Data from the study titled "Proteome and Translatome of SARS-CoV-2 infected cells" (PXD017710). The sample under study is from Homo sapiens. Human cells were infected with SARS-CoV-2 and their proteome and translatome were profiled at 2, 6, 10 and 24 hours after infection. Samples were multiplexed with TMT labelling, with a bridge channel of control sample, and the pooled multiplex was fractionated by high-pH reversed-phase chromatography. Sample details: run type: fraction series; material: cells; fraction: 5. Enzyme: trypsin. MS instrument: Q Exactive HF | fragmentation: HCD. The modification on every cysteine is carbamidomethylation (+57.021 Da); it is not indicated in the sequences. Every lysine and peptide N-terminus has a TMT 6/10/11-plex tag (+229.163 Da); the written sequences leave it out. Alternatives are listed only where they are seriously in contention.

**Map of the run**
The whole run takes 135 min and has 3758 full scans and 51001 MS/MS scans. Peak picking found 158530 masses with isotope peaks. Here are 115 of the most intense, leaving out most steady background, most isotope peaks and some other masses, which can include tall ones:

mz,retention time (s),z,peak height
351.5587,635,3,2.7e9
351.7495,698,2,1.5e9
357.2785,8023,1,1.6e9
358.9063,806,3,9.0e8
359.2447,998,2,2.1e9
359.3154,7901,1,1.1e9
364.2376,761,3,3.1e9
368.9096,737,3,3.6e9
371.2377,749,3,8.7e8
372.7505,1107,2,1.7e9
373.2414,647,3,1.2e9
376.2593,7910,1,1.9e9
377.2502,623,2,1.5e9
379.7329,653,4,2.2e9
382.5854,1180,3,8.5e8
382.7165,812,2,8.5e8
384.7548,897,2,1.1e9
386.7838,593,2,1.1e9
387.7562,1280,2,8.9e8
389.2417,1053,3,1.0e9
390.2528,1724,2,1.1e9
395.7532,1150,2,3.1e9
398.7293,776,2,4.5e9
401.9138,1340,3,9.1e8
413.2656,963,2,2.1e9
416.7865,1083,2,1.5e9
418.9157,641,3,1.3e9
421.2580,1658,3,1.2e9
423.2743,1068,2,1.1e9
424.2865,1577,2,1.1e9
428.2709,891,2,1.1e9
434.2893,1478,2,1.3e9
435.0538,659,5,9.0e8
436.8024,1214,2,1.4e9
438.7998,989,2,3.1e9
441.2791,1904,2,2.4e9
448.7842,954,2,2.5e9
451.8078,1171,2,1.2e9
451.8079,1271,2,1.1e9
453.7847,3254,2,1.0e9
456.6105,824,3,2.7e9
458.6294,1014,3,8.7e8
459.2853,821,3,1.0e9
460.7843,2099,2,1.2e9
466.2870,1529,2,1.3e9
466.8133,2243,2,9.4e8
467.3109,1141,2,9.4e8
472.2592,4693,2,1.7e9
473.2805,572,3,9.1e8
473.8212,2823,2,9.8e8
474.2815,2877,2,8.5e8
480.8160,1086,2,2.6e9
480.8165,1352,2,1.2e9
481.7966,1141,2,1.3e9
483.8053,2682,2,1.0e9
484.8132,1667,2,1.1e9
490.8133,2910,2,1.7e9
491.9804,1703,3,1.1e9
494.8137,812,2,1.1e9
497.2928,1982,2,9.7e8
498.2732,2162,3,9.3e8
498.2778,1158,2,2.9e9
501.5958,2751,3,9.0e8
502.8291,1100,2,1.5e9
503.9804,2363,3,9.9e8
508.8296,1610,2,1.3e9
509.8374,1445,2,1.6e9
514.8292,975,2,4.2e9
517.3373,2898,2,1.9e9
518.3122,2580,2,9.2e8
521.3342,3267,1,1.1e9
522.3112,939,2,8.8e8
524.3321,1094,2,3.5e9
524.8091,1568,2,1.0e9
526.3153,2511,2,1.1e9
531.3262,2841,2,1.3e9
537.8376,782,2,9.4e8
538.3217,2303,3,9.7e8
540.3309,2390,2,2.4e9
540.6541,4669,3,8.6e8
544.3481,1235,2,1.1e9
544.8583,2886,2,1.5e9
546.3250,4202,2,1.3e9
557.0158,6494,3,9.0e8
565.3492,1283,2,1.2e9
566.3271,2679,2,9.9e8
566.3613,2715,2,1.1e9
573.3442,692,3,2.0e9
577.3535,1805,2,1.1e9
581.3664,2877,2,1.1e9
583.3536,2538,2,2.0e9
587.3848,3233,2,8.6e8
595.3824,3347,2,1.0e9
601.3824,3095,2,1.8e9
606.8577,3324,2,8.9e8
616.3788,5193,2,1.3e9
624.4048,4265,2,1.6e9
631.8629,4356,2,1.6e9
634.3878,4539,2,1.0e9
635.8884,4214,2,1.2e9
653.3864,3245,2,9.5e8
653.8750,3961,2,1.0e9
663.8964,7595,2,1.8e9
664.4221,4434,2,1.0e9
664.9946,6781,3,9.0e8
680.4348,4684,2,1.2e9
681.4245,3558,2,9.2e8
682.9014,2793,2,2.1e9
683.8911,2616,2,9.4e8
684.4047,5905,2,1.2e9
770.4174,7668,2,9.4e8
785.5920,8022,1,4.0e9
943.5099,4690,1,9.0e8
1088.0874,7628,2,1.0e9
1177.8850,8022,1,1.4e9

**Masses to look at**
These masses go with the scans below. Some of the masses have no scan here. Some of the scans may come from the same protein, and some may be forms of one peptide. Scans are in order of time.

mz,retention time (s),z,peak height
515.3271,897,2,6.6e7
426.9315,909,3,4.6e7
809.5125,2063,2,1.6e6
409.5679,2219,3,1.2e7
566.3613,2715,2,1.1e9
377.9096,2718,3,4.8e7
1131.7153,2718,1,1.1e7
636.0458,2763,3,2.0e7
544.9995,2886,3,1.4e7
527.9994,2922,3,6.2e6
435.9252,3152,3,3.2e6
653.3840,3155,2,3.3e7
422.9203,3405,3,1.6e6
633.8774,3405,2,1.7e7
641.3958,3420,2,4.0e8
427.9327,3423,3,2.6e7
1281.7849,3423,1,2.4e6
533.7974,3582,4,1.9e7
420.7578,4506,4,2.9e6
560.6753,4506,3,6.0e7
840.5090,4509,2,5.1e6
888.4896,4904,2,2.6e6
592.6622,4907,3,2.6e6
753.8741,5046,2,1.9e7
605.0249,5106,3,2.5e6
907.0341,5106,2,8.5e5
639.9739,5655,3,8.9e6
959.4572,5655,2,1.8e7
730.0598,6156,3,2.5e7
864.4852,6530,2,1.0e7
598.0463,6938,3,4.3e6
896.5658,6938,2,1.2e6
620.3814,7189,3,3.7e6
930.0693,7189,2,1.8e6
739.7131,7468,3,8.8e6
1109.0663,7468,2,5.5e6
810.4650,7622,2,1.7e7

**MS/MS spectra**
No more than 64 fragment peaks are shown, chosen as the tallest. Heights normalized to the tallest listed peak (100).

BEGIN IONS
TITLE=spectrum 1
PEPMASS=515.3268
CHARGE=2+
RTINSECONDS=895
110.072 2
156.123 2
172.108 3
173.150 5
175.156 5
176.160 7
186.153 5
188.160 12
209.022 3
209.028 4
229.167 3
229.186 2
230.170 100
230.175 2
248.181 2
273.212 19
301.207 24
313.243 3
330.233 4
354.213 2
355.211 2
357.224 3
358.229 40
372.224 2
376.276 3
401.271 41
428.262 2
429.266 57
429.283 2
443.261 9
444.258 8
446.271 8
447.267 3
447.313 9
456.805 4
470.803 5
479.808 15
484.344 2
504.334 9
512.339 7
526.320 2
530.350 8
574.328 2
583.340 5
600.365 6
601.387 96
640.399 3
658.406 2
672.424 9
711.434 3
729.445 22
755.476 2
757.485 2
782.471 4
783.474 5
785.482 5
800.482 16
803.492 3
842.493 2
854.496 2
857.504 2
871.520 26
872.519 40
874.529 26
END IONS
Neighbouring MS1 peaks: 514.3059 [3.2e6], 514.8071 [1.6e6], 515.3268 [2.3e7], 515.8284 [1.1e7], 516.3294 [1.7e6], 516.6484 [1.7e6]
Plausible peptides:
- AGAPGKA, probability 99%
Peak identities:
230.17  tag ion
601.39  y4
429.27  b3
401.27  a3
358.23  b2
301.21  b1
729.45  y6
273.21  a1
447.31  y2
672.42  y5
504.33  y3
512.34  PGK internal
470.80  b6(2+)
583.34  b5
330.23  a2
526.32  b4

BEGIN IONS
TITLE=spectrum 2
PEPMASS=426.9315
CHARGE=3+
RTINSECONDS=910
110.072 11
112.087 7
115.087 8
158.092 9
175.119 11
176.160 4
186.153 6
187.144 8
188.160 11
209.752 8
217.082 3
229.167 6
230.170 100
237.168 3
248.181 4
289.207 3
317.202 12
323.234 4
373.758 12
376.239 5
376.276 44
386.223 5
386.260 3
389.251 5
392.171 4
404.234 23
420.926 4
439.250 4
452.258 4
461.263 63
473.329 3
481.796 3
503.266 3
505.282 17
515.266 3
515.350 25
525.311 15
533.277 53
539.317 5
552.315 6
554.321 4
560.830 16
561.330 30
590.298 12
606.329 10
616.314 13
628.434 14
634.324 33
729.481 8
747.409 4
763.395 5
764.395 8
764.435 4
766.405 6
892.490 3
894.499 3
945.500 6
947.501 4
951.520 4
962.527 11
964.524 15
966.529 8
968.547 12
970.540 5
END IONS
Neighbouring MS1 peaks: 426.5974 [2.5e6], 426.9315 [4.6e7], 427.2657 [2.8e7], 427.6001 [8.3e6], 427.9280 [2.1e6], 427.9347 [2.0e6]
Plausible peptides:
- SSETLRK, probability 99%
Peak identities:
230.17  tag ion
533.28  b3
376.28  y1
634.32  b4
515.35  y2-17
404.23  b2
505.28  a3
628.43  y3-17
616.31  b4-18
317.20  b1
373.76  y4(2+)
606.33  a4
729.48  y4-17
112.09  imm. R-17
376.24  a2
386.22  b2-18
452.26  b6(2+)
747.41  b5
323.23  y3(2+)
420.93  p-18(3+)
481.80  y6(2+)
289.21  a1
515.27  b3-18

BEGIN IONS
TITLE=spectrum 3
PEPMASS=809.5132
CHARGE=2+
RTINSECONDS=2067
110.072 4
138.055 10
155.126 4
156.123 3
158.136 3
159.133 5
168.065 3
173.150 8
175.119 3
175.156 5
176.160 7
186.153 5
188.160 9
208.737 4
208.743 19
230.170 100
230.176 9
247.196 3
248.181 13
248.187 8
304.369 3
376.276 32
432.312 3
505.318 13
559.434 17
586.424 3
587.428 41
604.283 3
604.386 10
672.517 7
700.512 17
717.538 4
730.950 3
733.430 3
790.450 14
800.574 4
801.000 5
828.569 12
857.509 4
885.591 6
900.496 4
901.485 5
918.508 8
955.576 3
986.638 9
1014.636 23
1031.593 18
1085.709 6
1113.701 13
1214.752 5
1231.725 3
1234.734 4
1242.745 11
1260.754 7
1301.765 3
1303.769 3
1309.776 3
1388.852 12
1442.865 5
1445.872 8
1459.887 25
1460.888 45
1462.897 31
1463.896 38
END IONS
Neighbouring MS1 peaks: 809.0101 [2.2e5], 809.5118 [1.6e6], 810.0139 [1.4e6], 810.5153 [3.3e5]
Plausible peptides:
- KLQGEVEK, probability 99%
Peak identities:
230.17  tag ion
587.43  b1
376.28  y1
1014.64  b5
1031.59  y7
700.51  b2
559.43  a1
790.45  y5
1113.70  b6
505.32  y2
828.57  b3
1242.75  b7
604.39  y3
986.64  a5
918.51  y6
672.52  a2
885.59  b4
1085.71  a6
801.00  p-17(2+)
901.49  y6-17
1214.75  a7
900.50  y6-18
800.57  a3
733.43  y4

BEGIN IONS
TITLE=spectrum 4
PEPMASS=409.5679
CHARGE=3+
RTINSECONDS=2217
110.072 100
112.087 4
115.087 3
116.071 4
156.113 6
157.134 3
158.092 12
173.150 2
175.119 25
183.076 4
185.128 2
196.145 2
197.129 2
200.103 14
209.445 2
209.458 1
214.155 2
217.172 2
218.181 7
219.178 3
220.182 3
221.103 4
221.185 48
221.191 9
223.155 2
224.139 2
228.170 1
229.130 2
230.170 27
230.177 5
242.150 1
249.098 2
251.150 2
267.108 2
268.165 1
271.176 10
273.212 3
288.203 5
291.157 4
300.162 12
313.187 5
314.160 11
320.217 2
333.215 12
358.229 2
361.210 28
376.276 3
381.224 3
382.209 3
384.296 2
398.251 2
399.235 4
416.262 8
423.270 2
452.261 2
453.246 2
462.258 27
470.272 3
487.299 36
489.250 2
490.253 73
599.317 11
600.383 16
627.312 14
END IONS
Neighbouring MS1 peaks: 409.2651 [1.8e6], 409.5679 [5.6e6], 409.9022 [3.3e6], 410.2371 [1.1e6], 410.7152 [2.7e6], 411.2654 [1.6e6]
Plausible peptides:
- MEHLAQLR, probability 99%
Peak identities:
110.07  imm. H
490.25  b2
487.30  y4
361.21  b1
462.26  a2
230.17  tag ion
175.12  y1
600.38  y5
627.31  b3
200.10  AQ internal
158.09  y1-17
333.22  a1
599.32  a3
314.16  b3(2+)
271.18  y2-17
416.26  y3
288.20  y2
313.19  LAQ internal
112.09  imm. R-17
399.24  y3-17
470.27  y4-17
157.13  LA-28 internal
214.16  QL-28 internal
249.10  EH-18 internal
185.13  LA internal
223.16  HL-28 internal
398.25  y3-18
251.15  HL internal
267.11  EH internal
242.15  QL internal

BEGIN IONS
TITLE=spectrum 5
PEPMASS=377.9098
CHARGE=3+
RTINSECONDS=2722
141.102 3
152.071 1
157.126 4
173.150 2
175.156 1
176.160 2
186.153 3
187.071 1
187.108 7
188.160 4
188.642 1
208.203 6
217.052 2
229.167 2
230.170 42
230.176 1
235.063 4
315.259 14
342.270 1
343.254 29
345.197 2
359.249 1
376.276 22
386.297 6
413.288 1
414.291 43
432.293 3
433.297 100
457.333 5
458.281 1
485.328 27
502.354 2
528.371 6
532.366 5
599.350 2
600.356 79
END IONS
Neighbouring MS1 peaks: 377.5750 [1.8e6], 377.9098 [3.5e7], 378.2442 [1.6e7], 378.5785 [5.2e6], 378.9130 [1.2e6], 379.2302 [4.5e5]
Plausible peptides:
- LAADVGK, probability 99%
Peak identities:
433.30  y2
600.36  b4
414.29  b2
230.17  tag ion
343.25  b1
485.33  b3
376.28  y1
315.26  a1
386.30  a2
532.37  y3
457.33  a3
359.25  y1-17
187.07  AD internal
188.64  y1(2+)

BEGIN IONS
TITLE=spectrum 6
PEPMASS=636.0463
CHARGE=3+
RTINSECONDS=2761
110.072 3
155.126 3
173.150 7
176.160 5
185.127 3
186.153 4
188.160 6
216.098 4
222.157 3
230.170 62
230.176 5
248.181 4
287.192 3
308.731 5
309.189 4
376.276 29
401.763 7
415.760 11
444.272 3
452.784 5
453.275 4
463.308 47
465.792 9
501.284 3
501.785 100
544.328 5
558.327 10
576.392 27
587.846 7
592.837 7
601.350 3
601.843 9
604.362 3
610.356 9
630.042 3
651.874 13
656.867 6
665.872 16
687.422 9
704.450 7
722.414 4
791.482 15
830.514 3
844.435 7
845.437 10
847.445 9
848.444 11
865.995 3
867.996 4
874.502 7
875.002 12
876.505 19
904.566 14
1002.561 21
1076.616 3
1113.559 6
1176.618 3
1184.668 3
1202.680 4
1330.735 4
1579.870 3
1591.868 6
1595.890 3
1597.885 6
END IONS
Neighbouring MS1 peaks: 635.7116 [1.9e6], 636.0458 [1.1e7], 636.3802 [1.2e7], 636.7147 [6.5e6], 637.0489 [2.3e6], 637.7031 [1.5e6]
Plausible peptides:
- GKGEGDLSQLSK, probability 99%
Peak identities:
501.79  b6(2+)
230.17  tag ion
463.31  y2
376.28  y1
576.39  y3
1002.56  b6
665.87  b9(2+)
791.48  y5
904.57  y6
415.76  b4(2+)
558.33  b7(2+)
601.84  b8(2+)
687.42  y4-17
704.45  y4
592.84  b8-18(2+)
656.87  b9-18(2+)
452.78  y6(2+)
544.33  KGE internal
722.41  b10(2+)
216.10  SQ internal
1202.68  b8
1330.74  b9
287.19  b1
1184.67  b8-18
630.04  p-18(3+)
601.35  KGEG internal
1076.62  y8
444.27  b5(2+)
830.51  b4

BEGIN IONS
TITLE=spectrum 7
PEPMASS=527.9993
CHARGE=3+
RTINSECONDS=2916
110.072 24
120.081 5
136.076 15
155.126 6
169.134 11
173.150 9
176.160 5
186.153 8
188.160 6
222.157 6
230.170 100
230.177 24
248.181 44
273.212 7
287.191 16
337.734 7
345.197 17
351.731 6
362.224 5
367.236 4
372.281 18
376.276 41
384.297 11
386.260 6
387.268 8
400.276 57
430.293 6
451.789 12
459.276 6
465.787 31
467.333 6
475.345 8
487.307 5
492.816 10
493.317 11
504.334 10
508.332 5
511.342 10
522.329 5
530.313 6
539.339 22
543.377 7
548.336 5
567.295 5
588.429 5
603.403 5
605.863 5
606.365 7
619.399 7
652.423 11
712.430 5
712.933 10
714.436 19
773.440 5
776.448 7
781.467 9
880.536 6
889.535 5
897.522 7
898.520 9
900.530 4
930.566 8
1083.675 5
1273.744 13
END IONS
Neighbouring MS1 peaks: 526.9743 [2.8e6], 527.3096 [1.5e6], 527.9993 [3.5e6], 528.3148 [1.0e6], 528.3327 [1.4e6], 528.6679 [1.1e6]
Plausible peptides:
- DKVEIYK, probability 99%
Peak identities:
230.17  tag ion
376.28  y1
465.79  b4(2+)
539.34  y2
345.20  b1
136.08  imm. Y
652.42  y3
781.47  y4
930.57  b4
619.40  y6(2+)
351.73  b2(2+)
880.54  y5
522.33  b5(2+)

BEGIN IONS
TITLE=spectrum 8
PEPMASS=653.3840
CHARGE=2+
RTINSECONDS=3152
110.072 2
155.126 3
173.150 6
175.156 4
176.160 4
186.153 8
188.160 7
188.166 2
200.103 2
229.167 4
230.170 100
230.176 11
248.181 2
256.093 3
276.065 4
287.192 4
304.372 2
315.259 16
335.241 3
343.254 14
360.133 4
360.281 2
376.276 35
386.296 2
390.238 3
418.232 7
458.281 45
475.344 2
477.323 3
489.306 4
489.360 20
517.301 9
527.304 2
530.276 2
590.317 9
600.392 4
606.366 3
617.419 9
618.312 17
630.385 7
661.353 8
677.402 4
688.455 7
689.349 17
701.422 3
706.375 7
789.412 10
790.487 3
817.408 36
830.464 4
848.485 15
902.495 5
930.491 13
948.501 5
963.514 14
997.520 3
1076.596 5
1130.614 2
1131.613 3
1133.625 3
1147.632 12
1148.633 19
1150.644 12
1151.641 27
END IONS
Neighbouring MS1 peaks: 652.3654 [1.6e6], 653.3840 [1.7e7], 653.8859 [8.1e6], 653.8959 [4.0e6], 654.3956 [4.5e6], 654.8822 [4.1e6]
Plausible peptides:
- LDCAQLK, probability 99%
Peak identities:
230.17  tag ion
458.28  b2
817.41  b5
376.28  y1
489.36  y2
618.31  b3
689.35  b4
315.26  a1
848.49  y5
343.25  b1
963.51  y6
930.49  b6
789.41  a5
617.42  y3
590.32  a3
661.35  a4
688.46  y4
902.50  a6
276.07  DC internal
600.39  y3-17
360.13  CAQ internal
200.10  AQ internal
Apparently also in the isolation window: GMVIAETK (2+), giving b2 418.23, y2 477.32, b3 517.30, y3 606.37, b4 630.39, y4 677.40, b5 701.42, y5 790.49, b6 830.46

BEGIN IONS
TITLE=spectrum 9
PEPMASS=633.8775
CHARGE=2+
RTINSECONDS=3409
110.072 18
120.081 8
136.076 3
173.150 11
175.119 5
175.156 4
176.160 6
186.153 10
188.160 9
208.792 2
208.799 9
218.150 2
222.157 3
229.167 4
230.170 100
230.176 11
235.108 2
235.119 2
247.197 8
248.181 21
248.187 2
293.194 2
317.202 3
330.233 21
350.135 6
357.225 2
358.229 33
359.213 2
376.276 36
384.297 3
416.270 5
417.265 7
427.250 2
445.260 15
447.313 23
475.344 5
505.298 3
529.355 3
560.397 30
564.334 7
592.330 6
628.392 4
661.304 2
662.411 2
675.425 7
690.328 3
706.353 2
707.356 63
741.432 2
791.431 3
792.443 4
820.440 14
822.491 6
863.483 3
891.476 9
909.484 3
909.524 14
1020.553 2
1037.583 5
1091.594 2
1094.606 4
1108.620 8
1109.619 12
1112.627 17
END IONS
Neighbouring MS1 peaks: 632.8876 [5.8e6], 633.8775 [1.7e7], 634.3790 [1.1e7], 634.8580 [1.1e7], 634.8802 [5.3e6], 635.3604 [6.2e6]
Plausible peptides:
- QSFDLAK, probability 99%
Peak identities:
230.17  tag ion
707.36  b4
376.28  y1
358.23  b1
560.40  y3
447.31  y2
330.23  a1
445.26  b2
909.52  y6
820.44  b5
891.48  b6
120.08  imm. F
417.27  a2
564.33  a3
675.43  y4
822.49  y5
350.14  SFD internal
592.33  b3
792.44  a5
690.33  b4-17
863.48  a6
427.25  b2-18
235.11  SF internal

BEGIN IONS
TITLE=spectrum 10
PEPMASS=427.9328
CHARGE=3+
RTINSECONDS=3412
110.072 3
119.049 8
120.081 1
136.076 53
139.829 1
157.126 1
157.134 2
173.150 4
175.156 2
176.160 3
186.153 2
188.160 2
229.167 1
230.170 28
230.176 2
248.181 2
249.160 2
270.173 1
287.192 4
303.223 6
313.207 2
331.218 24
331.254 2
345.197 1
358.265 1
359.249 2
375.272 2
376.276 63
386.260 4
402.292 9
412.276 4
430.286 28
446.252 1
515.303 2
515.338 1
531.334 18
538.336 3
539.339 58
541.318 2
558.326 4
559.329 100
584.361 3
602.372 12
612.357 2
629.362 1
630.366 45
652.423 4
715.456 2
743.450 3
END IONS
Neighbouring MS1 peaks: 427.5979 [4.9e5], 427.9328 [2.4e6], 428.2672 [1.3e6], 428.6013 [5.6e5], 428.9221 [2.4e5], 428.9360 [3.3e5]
Plausible peptides:
- TVEALYK, probability 99%
Peak identities:
559.33  b3
376.28  y1
539.34  y2
136.08  imm. Y
630.37  b4
230.17  tag ion
430.29  b2
331.22  b1
531.33  a3
602.37  a4
402.29  a2
303.22  a1
652.42  y3
412.28  b2-18
743.45  b5
541.32  b3-18
715.46  a5
612.36  b4-18
359.25  y1-17
270.17  y2(2+)
358.27  y1-18

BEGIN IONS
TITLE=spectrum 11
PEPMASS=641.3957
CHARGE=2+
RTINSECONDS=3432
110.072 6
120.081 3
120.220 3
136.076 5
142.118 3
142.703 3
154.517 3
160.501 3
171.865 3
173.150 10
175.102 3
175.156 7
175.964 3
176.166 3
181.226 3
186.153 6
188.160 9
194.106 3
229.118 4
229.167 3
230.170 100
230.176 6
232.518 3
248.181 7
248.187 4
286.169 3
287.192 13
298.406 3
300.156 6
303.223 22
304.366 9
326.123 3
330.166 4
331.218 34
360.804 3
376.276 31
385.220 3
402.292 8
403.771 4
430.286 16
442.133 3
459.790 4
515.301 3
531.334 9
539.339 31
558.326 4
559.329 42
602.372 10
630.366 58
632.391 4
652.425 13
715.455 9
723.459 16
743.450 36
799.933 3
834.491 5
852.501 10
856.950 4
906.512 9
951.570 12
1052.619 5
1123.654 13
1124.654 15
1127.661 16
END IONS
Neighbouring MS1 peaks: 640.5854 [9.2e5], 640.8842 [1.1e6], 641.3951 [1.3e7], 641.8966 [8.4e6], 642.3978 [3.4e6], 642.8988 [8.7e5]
Same neutral mass as scan 10, at another charge and at about the same time. The peaks in common include scan 10's b1, b2, b3, b4, b5, y1, y2 and y3.
Plausible peptides:
- TVEALYK, probability 99%
Peak identities:
230.17  tag ion
630.37  b4
559.33  b3
743.45  b5
331.22  b1
376.28  y1
539.34  y2
303.22  a1
723.46  y4
430.29  b2
652.43  y3
951.57  y6
852.50  y5
602.37  a4
715.46  a5
906.51  b6
531.33  a3
402.29  a2
300.16  VEA internal
136.08  imm. Y
834.49  y5-18
229.12  VE internal
632.39  p-18(2+)

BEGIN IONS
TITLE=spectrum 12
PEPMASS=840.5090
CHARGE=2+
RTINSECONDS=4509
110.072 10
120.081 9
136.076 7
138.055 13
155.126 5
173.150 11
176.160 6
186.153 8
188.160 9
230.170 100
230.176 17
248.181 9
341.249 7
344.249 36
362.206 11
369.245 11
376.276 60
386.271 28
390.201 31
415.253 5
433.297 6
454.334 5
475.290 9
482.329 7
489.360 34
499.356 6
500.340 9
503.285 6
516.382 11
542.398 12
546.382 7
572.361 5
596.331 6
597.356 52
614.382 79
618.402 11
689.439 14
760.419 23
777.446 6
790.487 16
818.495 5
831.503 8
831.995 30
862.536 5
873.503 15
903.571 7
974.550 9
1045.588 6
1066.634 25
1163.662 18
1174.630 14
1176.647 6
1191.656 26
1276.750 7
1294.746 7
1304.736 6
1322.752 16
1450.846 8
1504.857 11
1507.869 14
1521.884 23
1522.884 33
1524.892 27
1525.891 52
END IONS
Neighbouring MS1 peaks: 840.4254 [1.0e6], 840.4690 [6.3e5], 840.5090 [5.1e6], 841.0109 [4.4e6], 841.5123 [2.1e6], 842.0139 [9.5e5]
Plausible peptides:
- RLDYITAEIK, probability 99%
Peak identities:
230.17  tag ion
614.38  b3
376.28  y1
597.36  b3-17
489.36  y2
832.00  p-17(2+)
386.27  b1
1191.66  b8
1066.63  y7
760.42  b4-17
1163.66  y8-18
790.49  y5
873.50  b5-17
1174.63  b8-17
689.44  y4
618.40  y3
974.55  b6-17
831.50  p-18(2+)
903.57  y6
136.08  imm. Y
1276.75  a9
1294.75  y9
482.33  b2-17
499.36  b2
596.33  b8(2+)
1304.74  b9
1045.59  b7-17
777.45  b4

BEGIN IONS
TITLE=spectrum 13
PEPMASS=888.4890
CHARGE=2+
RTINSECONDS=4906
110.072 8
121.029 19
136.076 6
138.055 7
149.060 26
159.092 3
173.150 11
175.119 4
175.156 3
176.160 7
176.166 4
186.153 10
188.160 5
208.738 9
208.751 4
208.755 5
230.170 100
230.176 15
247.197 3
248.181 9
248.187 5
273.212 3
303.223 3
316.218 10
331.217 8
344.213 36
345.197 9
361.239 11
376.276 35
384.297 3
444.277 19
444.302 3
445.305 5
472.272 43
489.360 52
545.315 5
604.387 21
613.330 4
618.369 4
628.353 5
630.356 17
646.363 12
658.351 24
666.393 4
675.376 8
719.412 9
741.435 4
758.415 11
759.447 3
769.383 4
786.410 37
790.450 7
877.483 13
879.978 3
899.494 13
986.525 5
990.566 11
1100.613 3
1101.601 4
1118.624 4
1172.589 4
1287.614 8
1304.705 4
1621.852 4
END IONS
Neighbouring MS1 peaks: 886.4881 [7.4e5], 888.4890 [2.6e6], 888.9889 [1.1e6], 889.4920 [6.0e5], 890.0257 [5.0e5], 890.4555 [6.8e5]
Plausible peptides:
- NQWQLSADDLK, probability 99%
Peak identities:
230.17  tag ion
489.36  y2
472.27  b2
786.41  b4
344.21  b1
376.28  y1
658.35  b3
604.39  y3
444.28  a2
630.36  a3
877.48  y6
899.49  b5
758.42  a4
990.57  y7
316.22  a1
719.41  y4
1287.61  b9
790.45  y5
986.53  b6
769.38  b4-17
1101.60  y8-17
1304.71  y9
1172.59  b8
1118.62  y8
1100.61  y8-18
879.98  p-17(2+)
159.09  imm. W

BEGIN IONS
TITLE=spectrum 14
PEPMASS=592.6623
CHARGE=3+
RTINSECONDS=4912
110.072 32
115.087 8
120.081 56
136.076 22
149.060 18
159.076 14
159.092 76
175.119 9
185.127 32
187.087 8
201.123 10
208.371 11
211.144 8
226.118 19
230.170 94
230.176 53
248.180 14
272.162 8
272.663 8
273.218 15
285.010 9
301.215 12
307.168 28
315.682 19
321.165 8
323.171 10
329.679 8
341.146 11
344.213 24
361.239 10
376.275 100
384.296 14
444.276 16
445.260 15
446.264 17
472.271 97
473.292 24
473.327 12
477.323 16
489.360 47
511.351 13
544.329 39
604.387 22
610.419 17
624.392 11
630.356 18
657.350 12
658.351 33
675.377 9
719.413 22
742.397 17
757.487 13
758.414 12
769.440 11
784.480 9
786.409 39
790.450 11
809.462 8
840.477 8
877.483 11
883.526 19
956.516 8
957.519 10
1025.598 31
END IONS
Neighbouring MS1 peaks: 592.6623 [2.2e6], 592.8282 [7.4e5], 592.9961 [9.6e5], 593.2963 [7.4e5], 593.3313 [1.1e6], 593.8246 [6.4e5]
The same neutral mass as scan 13, in a different charge state and at about the same time. Recurring here: scan 13's b3, b4, y1, y2, y3, y4, y5 and y6.
Plausible peptides:
- NQWQLSADDLK, probability 99%
Peak identities:
376.28  y1
472.27  b2
230.17  tag ion
159.09  imm. W
489.36  y2
786.41  b4
658.35  b3
344.21  b1
604.39  y3
719.41  y4
630.36  a3
444.28  a2
758.41  a4
877.48  y6
790.45  y5
272.16  LSA internal

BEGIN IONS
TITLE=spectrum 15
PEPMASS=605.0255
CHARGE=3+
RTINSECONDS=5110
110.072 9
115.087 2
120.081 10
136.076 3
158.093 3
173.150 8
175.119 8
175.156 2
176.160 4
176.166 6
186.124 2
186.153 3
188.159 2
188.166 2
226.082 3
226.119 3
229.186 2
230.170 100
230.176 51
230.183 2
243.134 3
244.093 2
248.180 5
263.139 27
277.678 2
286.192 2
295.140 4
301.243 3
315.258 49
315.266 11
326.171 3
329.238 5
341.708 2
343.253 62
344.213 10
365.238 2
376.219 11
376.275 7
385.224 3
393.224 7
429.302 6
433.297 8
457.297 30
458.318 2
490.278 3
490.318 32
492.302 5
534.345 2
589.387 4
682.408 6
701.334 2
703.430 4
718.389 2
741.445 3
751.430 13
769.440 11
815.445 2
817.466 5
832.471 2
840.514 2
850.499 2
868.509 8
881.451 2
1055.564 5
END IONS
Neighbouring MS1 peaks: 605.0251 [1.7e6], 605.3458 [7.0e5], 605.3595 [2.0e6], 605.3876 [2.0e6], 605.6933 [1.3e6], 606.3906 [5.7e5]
Plausible peptides:
- NLPQSVIENVGGK, probability 99%
Peak identities:
230.17  tag ion
490.32  y3
457.30  b2
751.43  b5-18
769.44  b5
344.21  b1
868.51  b6
433.30  y2
376.28  y1
682.41  b4
429.30  a2
589.39  y4
703.43  y5
741.45  a5
840.51  a6
850.50  b6-18
832.47  y6
815.45  y6-17

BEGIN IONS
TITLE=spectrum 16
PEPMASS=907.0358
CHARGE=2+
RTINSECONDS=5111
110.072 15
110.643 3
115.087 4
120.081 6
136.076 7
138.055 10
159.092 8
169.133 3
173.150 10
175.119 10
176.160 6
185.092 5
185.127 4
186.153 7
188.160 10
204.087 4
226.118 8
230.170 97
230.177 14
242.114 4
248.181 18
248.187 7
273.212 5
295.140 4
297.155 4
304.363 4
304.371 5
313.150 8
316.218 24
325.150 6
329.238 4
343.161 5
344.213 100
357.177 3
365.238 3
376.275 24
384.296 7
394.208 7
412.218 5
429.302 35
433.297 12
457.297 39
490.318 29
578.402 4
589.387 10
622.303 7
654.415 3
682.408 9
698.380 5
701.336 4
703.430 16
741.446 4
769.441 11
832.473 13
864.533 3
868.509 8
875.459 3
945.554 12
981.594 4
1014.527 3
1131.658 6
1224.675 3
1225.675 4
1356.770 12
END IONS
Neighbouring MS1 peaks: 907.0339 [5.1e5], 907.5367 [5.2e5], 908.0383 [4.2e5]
The same neutral mass as scan 15, at another charge and at about the same time. Shared peaks include scan 15's b5, b6, y1, y2, y3, y4, y5 and y6.
Plausible peptides:
- NLPQSVIENVGGK, probability 99%
Peak identities:
344.21  b1
230.17  tag ion
457.30  b2
429.30  a2
490.32  y3
376.28  y1
316.22  a1
703.43  y5
832.47  y6
433.30  y2
945.55  y7
1356.77  y11
769.44  b5
589.39  y4
682.41  b4
868.51  b6
226.12  PQ internal
313.15  PQS internal
325.15  ENV-18 internal
1131.66  y9
343.16  ENV internal
412.22  PQSV internal
1225.68  b9 isotope
295.14  PQS-18 internal
981.59  b7
741.45  a5
1224.68  b9
654.42  a4
357.18  IEN internal

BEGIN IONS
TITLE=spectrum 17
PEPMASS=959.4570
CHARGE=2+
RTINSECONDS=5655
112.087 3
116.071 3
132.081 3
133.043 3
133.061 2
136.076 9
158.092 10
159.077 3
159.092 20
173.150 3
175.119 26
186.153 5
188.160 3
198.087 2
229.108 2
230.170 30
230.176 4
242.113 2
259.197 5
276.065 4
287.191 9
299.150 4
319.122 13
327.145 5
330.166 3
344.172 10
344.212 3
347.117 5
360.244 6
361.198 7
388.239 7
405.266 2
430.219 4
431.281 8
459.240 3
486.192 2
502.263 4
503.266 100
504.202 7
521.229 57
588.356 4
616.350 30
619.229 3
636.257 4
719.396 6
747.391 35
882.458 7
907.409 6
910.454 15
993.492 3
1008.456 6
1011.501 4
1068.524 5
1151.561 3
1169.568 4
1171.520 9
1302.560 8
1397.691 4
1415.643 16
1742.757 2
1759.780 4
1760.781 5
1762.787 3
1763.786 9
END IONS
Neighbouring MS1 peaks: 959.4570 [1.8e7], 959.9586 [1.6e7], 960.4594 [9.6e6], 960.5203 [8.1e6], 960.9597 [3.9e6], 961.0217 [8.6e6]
Plausible peptides:
- GTDIMYTGTLDCWR, probability 99%
Peak identities:
503.27  b3
521.23  y3
747.39  b5
230.17  tag ion
616.35  b4
175.12  y1
159.09  imm. W
1415.64  y11
910.45  b6
319.12  CW-28 internal
158.09  y1-17
344.17  y2-17
1171.52  y9
287.19  b1
136.08  imm. Y
1302.56  y10
388.24  b2
504.20  y3-17
361.20  y2
882.46  a6
719.40  a5
907.41  y7
1008.46  y8
360.24  a2
259.20  a1
1068.52  b8
347.12  CW internal
588.36  a4
1169.57  b9
1011.50  b7
636.26  y4
276.07  DC internal
1397.69  b11
133.04  imm. C(cam)
1151.56  b9-18
112.09  imm. R-17
993.49  b7-18
619.23  y4-17
159.08  TG internal
330.17  TDI internal

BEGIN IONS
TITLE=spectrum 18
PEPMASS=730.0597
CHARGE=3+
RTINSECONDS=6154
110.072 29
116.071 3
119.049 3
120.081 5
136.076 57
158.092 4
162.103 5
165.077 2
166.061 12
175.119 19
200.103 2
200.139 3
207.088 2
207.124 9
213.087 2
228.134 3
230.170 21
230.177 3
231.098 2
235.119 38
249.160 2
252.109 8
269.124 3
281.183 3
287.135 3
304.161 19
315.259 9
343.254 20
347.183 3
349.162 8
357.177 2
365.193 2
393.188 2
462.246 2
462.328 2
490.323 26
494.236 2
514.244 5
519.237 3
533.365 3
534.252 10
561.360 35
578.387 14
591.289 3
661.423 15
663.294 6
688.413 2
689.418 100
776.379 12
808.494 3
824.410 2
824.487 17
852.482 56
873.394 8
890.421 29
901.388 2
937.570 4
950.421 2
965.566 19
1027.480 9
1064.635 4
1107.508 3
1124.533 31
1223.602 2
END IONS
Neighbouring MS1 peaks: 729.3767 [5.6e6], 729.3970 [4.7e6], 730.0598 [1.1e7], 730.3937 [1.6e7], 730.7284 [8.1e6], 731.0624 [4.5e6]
Plausible peptides:
- IFAQYLVPHNLETEER, probability 99%
Peak identities:
689.42  b4
136.08  imm. Y
852.48  b5
235.12  PH internal
561.36  b3
1124.53  y9
110.07  imm. H
890.42  y7
490.32  b2
230.17  tag ion
343.25  b1
965.57  b6
304.16  y2
175.12  y1
824.49  a5
661.42  a4
776.38  y6
534.25  y4
315.26  a1
1027.48  y8
207.12  PH-28 internal
252.11  HN internal
873.39  y7-17
349.16  PHN internal
663.29  y5
120.08  imm. F
514.24  y8(2+)
158.09  y1-17
1064.64  b7
937.57  a6
228.13  NL internal
200.14  NL-28 internal
287.14  y2-17
533.37  a3
1107.51  y9-17
591.29  PHNLE internal
200.10  AQ internal
462.25  PHNL internal
1223.60  y10
357.18  NLE internal
462.33  a2
494.24  HNLE internal
365.19  HNL internal
231.10  ET internal
213.09  ET-18 internal

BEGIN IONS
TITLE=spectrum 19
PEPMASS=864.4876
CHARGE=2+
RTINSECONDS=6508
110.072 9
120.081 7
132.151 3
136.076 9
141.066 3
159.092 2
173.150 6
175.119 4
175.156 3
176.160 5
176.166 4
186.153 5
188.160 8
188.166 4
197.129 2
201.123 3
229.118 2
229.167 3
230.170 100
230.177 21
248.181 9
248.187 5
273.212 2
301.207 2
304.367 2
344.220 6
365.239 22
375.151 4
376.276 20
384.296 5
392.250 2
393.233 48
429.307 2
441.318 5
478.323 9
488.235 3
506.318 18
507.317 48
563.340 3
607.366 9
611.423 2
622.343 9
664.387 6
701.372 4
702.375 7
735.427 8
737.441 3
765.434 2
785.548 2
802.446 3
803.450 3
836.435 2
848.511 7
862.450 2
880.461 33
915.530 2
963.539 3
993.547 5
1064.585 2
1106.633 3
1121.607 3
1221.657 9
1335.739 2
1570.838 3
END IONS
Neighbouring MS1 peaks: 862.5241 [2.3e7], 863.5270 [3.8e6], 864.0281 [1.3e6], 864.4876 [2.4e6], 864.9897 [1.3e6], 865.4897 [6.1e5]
Plausible peptides:
- YITGTDILDMK, probability 99%
Peak identities:
230.17  tag ion
393.23  b1
507.32  y2
880.46  b6
365.24  a1
376.28  y1
506.32  b2
1221.66  b9
622.34  y3
478.32  a2
136.08  imm. Y
607.37  b3
735.43  y4
848.51  y5
664.39  b4
993.55  b7
375.15  TGTD internal
1106.63  b8
1121.61  y8
963.54  y6
737.44  a5
201.12  DI-28 internal
862.45  b6-18
765.43  b5
229.12  DI internal
1335.74  y10
1064.59  y7

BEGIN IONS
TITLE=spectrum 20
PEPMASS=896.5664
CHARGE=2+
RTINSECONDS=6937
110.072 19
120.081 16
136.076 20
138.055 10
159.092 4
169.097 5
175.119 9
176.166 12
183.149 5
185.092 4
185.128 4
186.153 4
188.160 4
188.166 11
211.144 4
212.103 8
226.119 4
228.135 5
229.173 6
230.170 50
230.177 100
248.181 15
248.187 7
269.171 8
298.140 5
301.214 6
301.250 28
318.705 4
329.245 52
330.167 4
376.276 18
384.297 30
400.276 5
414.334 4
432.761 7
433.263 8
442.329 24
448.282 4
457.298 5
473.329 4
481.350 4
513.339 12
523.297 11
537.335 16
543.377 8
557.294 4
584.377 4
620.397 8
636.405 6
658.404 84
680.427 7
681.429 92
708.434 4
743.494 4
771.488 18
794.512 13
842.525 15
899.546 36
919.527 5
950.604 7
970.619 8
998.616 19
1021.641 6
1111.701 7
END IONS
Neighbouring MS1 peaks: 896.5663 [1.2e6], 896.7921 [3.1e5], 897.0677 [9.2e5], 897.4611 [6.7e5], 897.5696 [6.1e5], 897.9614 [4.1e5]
Plausible peptides:
- DSILINLIPAHK, probability 90%
Peak identities:
681.43  y4
658.40  b4
230.17  tag ion
998.62  b7
110.07  imm. H
376.28  y1
771.49  b5
794.51  y5
513.34  y2
970.62  a7
1111.70  b8
1021.64  y7
584.38  y3
743.49  a5

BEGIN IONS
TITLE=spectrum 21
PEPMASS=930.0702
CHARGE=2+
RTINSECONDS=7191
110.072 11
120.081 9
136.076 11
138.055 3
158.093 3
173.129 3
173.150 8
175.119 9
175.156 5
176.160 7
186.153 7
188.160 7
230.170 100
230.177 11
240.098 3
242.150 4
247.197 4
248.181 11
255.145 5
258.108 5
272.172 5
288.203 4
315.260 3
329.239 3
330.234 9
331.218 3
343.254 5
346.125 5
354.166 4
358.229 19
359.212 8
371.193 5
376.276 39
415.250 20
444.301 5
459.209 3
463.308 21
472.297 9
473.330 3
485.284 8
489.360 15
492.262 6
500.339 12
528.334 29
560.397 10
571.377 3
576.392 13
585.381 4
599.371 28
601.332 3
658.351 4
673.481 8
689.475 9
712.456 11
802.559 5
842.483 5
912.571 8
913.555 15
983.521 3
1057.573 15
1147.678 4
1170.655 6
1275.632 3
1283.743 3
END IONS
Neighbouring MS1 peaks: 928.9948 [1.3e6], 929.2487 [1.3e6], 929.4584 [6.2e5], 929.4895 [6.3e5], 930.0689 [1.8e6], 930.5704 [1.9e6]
Plausible peptides:
- QGLAITDEILLSK, probability 99%
Peak identities:
230.17  tag ion
376.28  y1
528.33  b3
599.37  b4
463.31  y2
415.25  b2
358.23  b1
1057.57  b8
576.39  y3
500.34  a3
712.46  b5
689.48  y4
330.23  a1
1170.66  b9
802.56  y5
346.13  TDE internal
242.15  GLA internal
1147.68  y8
459.21  ITDE internal
571.38  a4
1283.74  b10

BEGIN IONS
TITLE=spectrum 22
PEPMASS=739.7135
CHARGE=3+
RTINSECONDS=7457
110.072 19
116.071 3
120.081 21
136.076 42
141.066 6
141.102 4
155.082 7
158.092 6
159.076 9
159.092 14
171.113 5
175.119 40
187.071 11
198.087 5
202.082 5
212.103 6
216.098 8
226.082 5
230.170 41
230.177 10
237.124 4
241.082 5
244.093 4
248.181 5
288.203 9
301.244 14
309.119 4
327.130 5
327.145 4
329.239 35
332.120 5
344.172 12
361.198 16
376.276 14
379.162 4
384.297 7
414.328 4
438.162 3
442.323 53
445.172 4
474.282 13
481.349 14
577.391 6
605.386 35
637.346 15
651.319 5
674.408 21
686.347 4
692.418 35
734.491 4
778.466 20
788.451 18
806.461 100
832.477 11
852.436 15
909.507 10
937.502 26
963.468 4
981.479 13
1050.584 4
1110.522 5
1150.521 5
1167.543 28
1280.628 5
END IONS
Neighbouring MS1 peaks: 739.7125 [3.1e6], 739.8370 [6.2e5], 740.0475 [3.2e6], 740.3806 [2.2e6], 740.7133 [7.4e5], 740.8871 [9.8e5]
Plausible peptides:
- VLYSNMLGEENTYLWR, probability 99%
Peak identities:
806.46  b5
442.32  b2
136.08  imm. Y
230.17  tag ion
175.12  y1
329.24  b1
692.42  b4
605.39  b3
1167.54  y9
937.50  b6
674.41  b4-18
778.47  a5
788.45  b5-18
361.20  y2
852.44  y6
637.35  y4
301.24  a1
159.09  imm. W
981.48  y7
474.28  y3
344.17  y2-17
187.07  GE internal
909.51  a6
159.08  GE-28 internal
216.10  NT internal
158.09  y1-17
577.39  a3
171.11  LG internal
1280.63  y10
202.08  SN internal
198.09  NT-18 internal
226.08  EN-18 internal
1110.52  y8
1150.52  y9-17
379.16  NTY internal
244.09  EN internal
414.33  a2
963.47  y7-18
1050.58  b7

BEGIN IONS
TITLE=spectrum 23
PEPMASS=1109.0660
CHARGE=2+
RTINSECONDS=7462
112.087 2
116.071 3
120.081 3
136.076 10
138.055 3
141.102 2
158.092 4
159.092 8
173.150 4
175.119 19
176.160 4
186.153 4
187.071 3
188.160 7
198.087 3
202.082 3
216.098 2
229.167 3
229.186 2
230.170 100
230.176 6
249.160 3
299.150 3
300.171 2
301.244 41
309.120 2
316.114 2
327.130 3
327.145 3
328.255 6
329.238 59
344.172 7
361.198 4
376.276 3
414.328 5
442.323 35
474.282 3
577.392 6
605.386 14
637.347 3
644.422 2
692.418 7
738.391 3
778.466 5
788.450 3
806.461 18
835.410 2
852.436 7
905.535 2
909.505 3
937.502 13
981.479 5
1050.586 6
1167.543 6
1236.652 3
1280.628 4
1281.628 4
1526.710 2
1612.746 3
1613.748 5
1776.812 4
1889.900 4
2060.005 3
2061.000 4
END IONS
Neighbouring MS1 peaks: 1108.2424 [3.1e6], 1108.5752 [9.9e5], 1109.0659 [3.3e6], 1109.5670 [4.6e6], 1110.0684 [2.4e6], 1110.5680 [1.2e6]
Same neutral mass as scan 22, at another charge and at about the same time. Recurring here: scan 22's y1, y2, y3, y4, y6, y7, y9 and y10.
Plausible peptides:
- VLYSNMLGEENTYLWR, probability 99%
Peak identities:
230.17  tag ion
329.24  b1
301.24  a1
442.32  b2
175.12  y1
806.46  b5
605.39  b3
937.50  b6
136.08  imm. Y
159.09  imm. W
344.17  y2-17
852.44  y6
692.42  b4
1050.59  b7
1167.54  y9
577.39  a3
981.48  y7
414.33  a2
1613.75  y13 isotope
778.47  a5
158.09  y1-17
361.20  y2
1281.63  y10 isotope
1280.63  y10
909.51  a6
788.45  b5-18
738.39  y5
187.07  GE internal
637.35  y4
198.09  NT-18 internal
1612.75  y13
1236.65  b9
202.08  SN internal
474.28  y3
300.17  LW internal
216.10  NT internal
835.41  y6-17
316.11  GEE internal
112.09  imm. R-17

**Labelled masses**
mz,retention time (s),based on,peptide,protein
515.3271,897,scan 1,AGAPGKA,PFDN6
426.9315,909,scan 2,SSETLRK,CNP
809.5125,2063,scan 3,KLQGEVEK,PFDN6
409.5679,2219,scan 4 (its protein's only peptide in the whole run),MEHLAQLR,RRP7A (or a close relative) (rests on one peptide)
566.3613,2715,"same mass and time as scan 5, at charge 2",LAADVGK,SLC25A5 (or a close relative)
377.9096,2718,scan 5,LAADVGK,SLC25A5 (or a close relative)
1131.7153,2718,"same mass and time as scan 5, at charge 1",LAADVGK,SLC25A5 (or a close relative)
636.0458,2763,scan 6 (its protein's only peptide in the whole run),GKGEGDLSQLSK,CWC15 (rests on one peptide)
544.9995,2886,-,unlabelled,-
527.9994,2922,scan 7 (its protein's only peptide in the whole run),DKVEIYK,EXOSC1 (rests on one peptide)
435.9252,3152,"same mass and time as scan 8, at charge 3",LDCAQLK,CNP
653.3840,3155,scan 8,LDCAQLK,CNP
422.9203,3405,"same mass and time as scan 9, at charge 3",QSFDLAK,PDS5A
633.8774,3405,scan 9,QSFDLAK,PDS5A
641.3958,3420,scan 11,TVEALYK,SLC25A3
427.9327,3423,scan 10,TVEALYK,SLC25A3
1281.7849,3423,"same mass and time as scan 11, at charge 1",TVEALYK,SLC25A3
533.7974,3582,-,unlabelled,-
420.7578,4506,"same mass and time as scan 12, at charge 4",RLDYITAEIK,PFDN6
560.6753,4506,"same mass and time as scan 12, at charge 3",RLDYITAEIK,PFDN6
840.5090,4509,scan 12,RLDYITAEIK,PFDN6
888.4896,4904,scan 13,NQWQLSADDLK,CNP
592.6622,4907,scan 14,NQWQLSADDLK,CNP
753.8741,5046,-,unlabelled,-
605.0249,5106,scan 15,NLPQSVIENVGGK,PAPOLA
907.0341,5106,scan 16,NLPQSVIENVGGK,PAPOLA
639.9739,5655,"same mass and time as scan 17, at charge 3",GTDIMYTGTLDCWR,SLC25A5
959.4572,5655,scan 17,GTDIMYTGTLDCWR,SLC25A5
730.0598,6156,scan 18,IFAQYLVPHNLETEER,PDS5A
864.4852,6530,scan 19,YITGTDILDMK,TMED5
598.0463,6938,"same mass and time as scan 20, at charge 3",DSILINLIPAHK,PDS5A
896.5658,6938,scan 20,DSILINLIPAHK,PDS5A
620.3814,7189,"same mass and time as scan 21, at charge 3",QGLAITDEILLSK,PAPOLA
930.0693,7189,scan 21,QGLAITDEILLSK,PAPOLA
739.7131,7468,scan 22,VLYSNMLGEENTYLWR,SLC25A3
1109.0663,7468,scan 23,VLYSNMLGEENTYLWR,SLC25A3
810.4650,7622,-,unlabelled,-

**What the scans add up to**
- Scans 1, 3 and 12: 3 peptides of Prefoldin subunit 6 (PFDN6, O15212). These scans cover residues 8-15, 79-88 and 123-129 of its 129 residues.
- Scans 2, 8, 13 and 14: 3 peptides of 2',3'-cyclic-nucleotide 3'-phosphodiesterase (CNP, P09543). These scans cover residues 156-162, 165-175 and 198-204 of its 421 residues.
- Scans 5 and 17: 2 peptides of ADP/ATP translocase 2 (SLC25A5, P05141). These scans cover residues 141-147 and 246-259 of its 298 residues. 1 of the peptides could also come from a close relative.
- Scans 9, 18 and 20: 3 peptides of Sister chromatid cohesion protein PDS5 homolog A (PDS5A, Q29RF7). These scans cover residues 207-218, 223-229 and 468-483 of its 1337 residues.
- Scans 10, 11, 22 and 23: 2 peptides of Solute carrier family 25 member 3 (SLC25A3, Q00325). These scans cover residues 146-161 and 241-247 of its 362 residues.
- Scans 15, 16 and 21: 2 peptides of Poly(A) polymerase alpha (PAPOLA, P51003). These scans cover residues 84-96 and 343-355 of its 745 residues.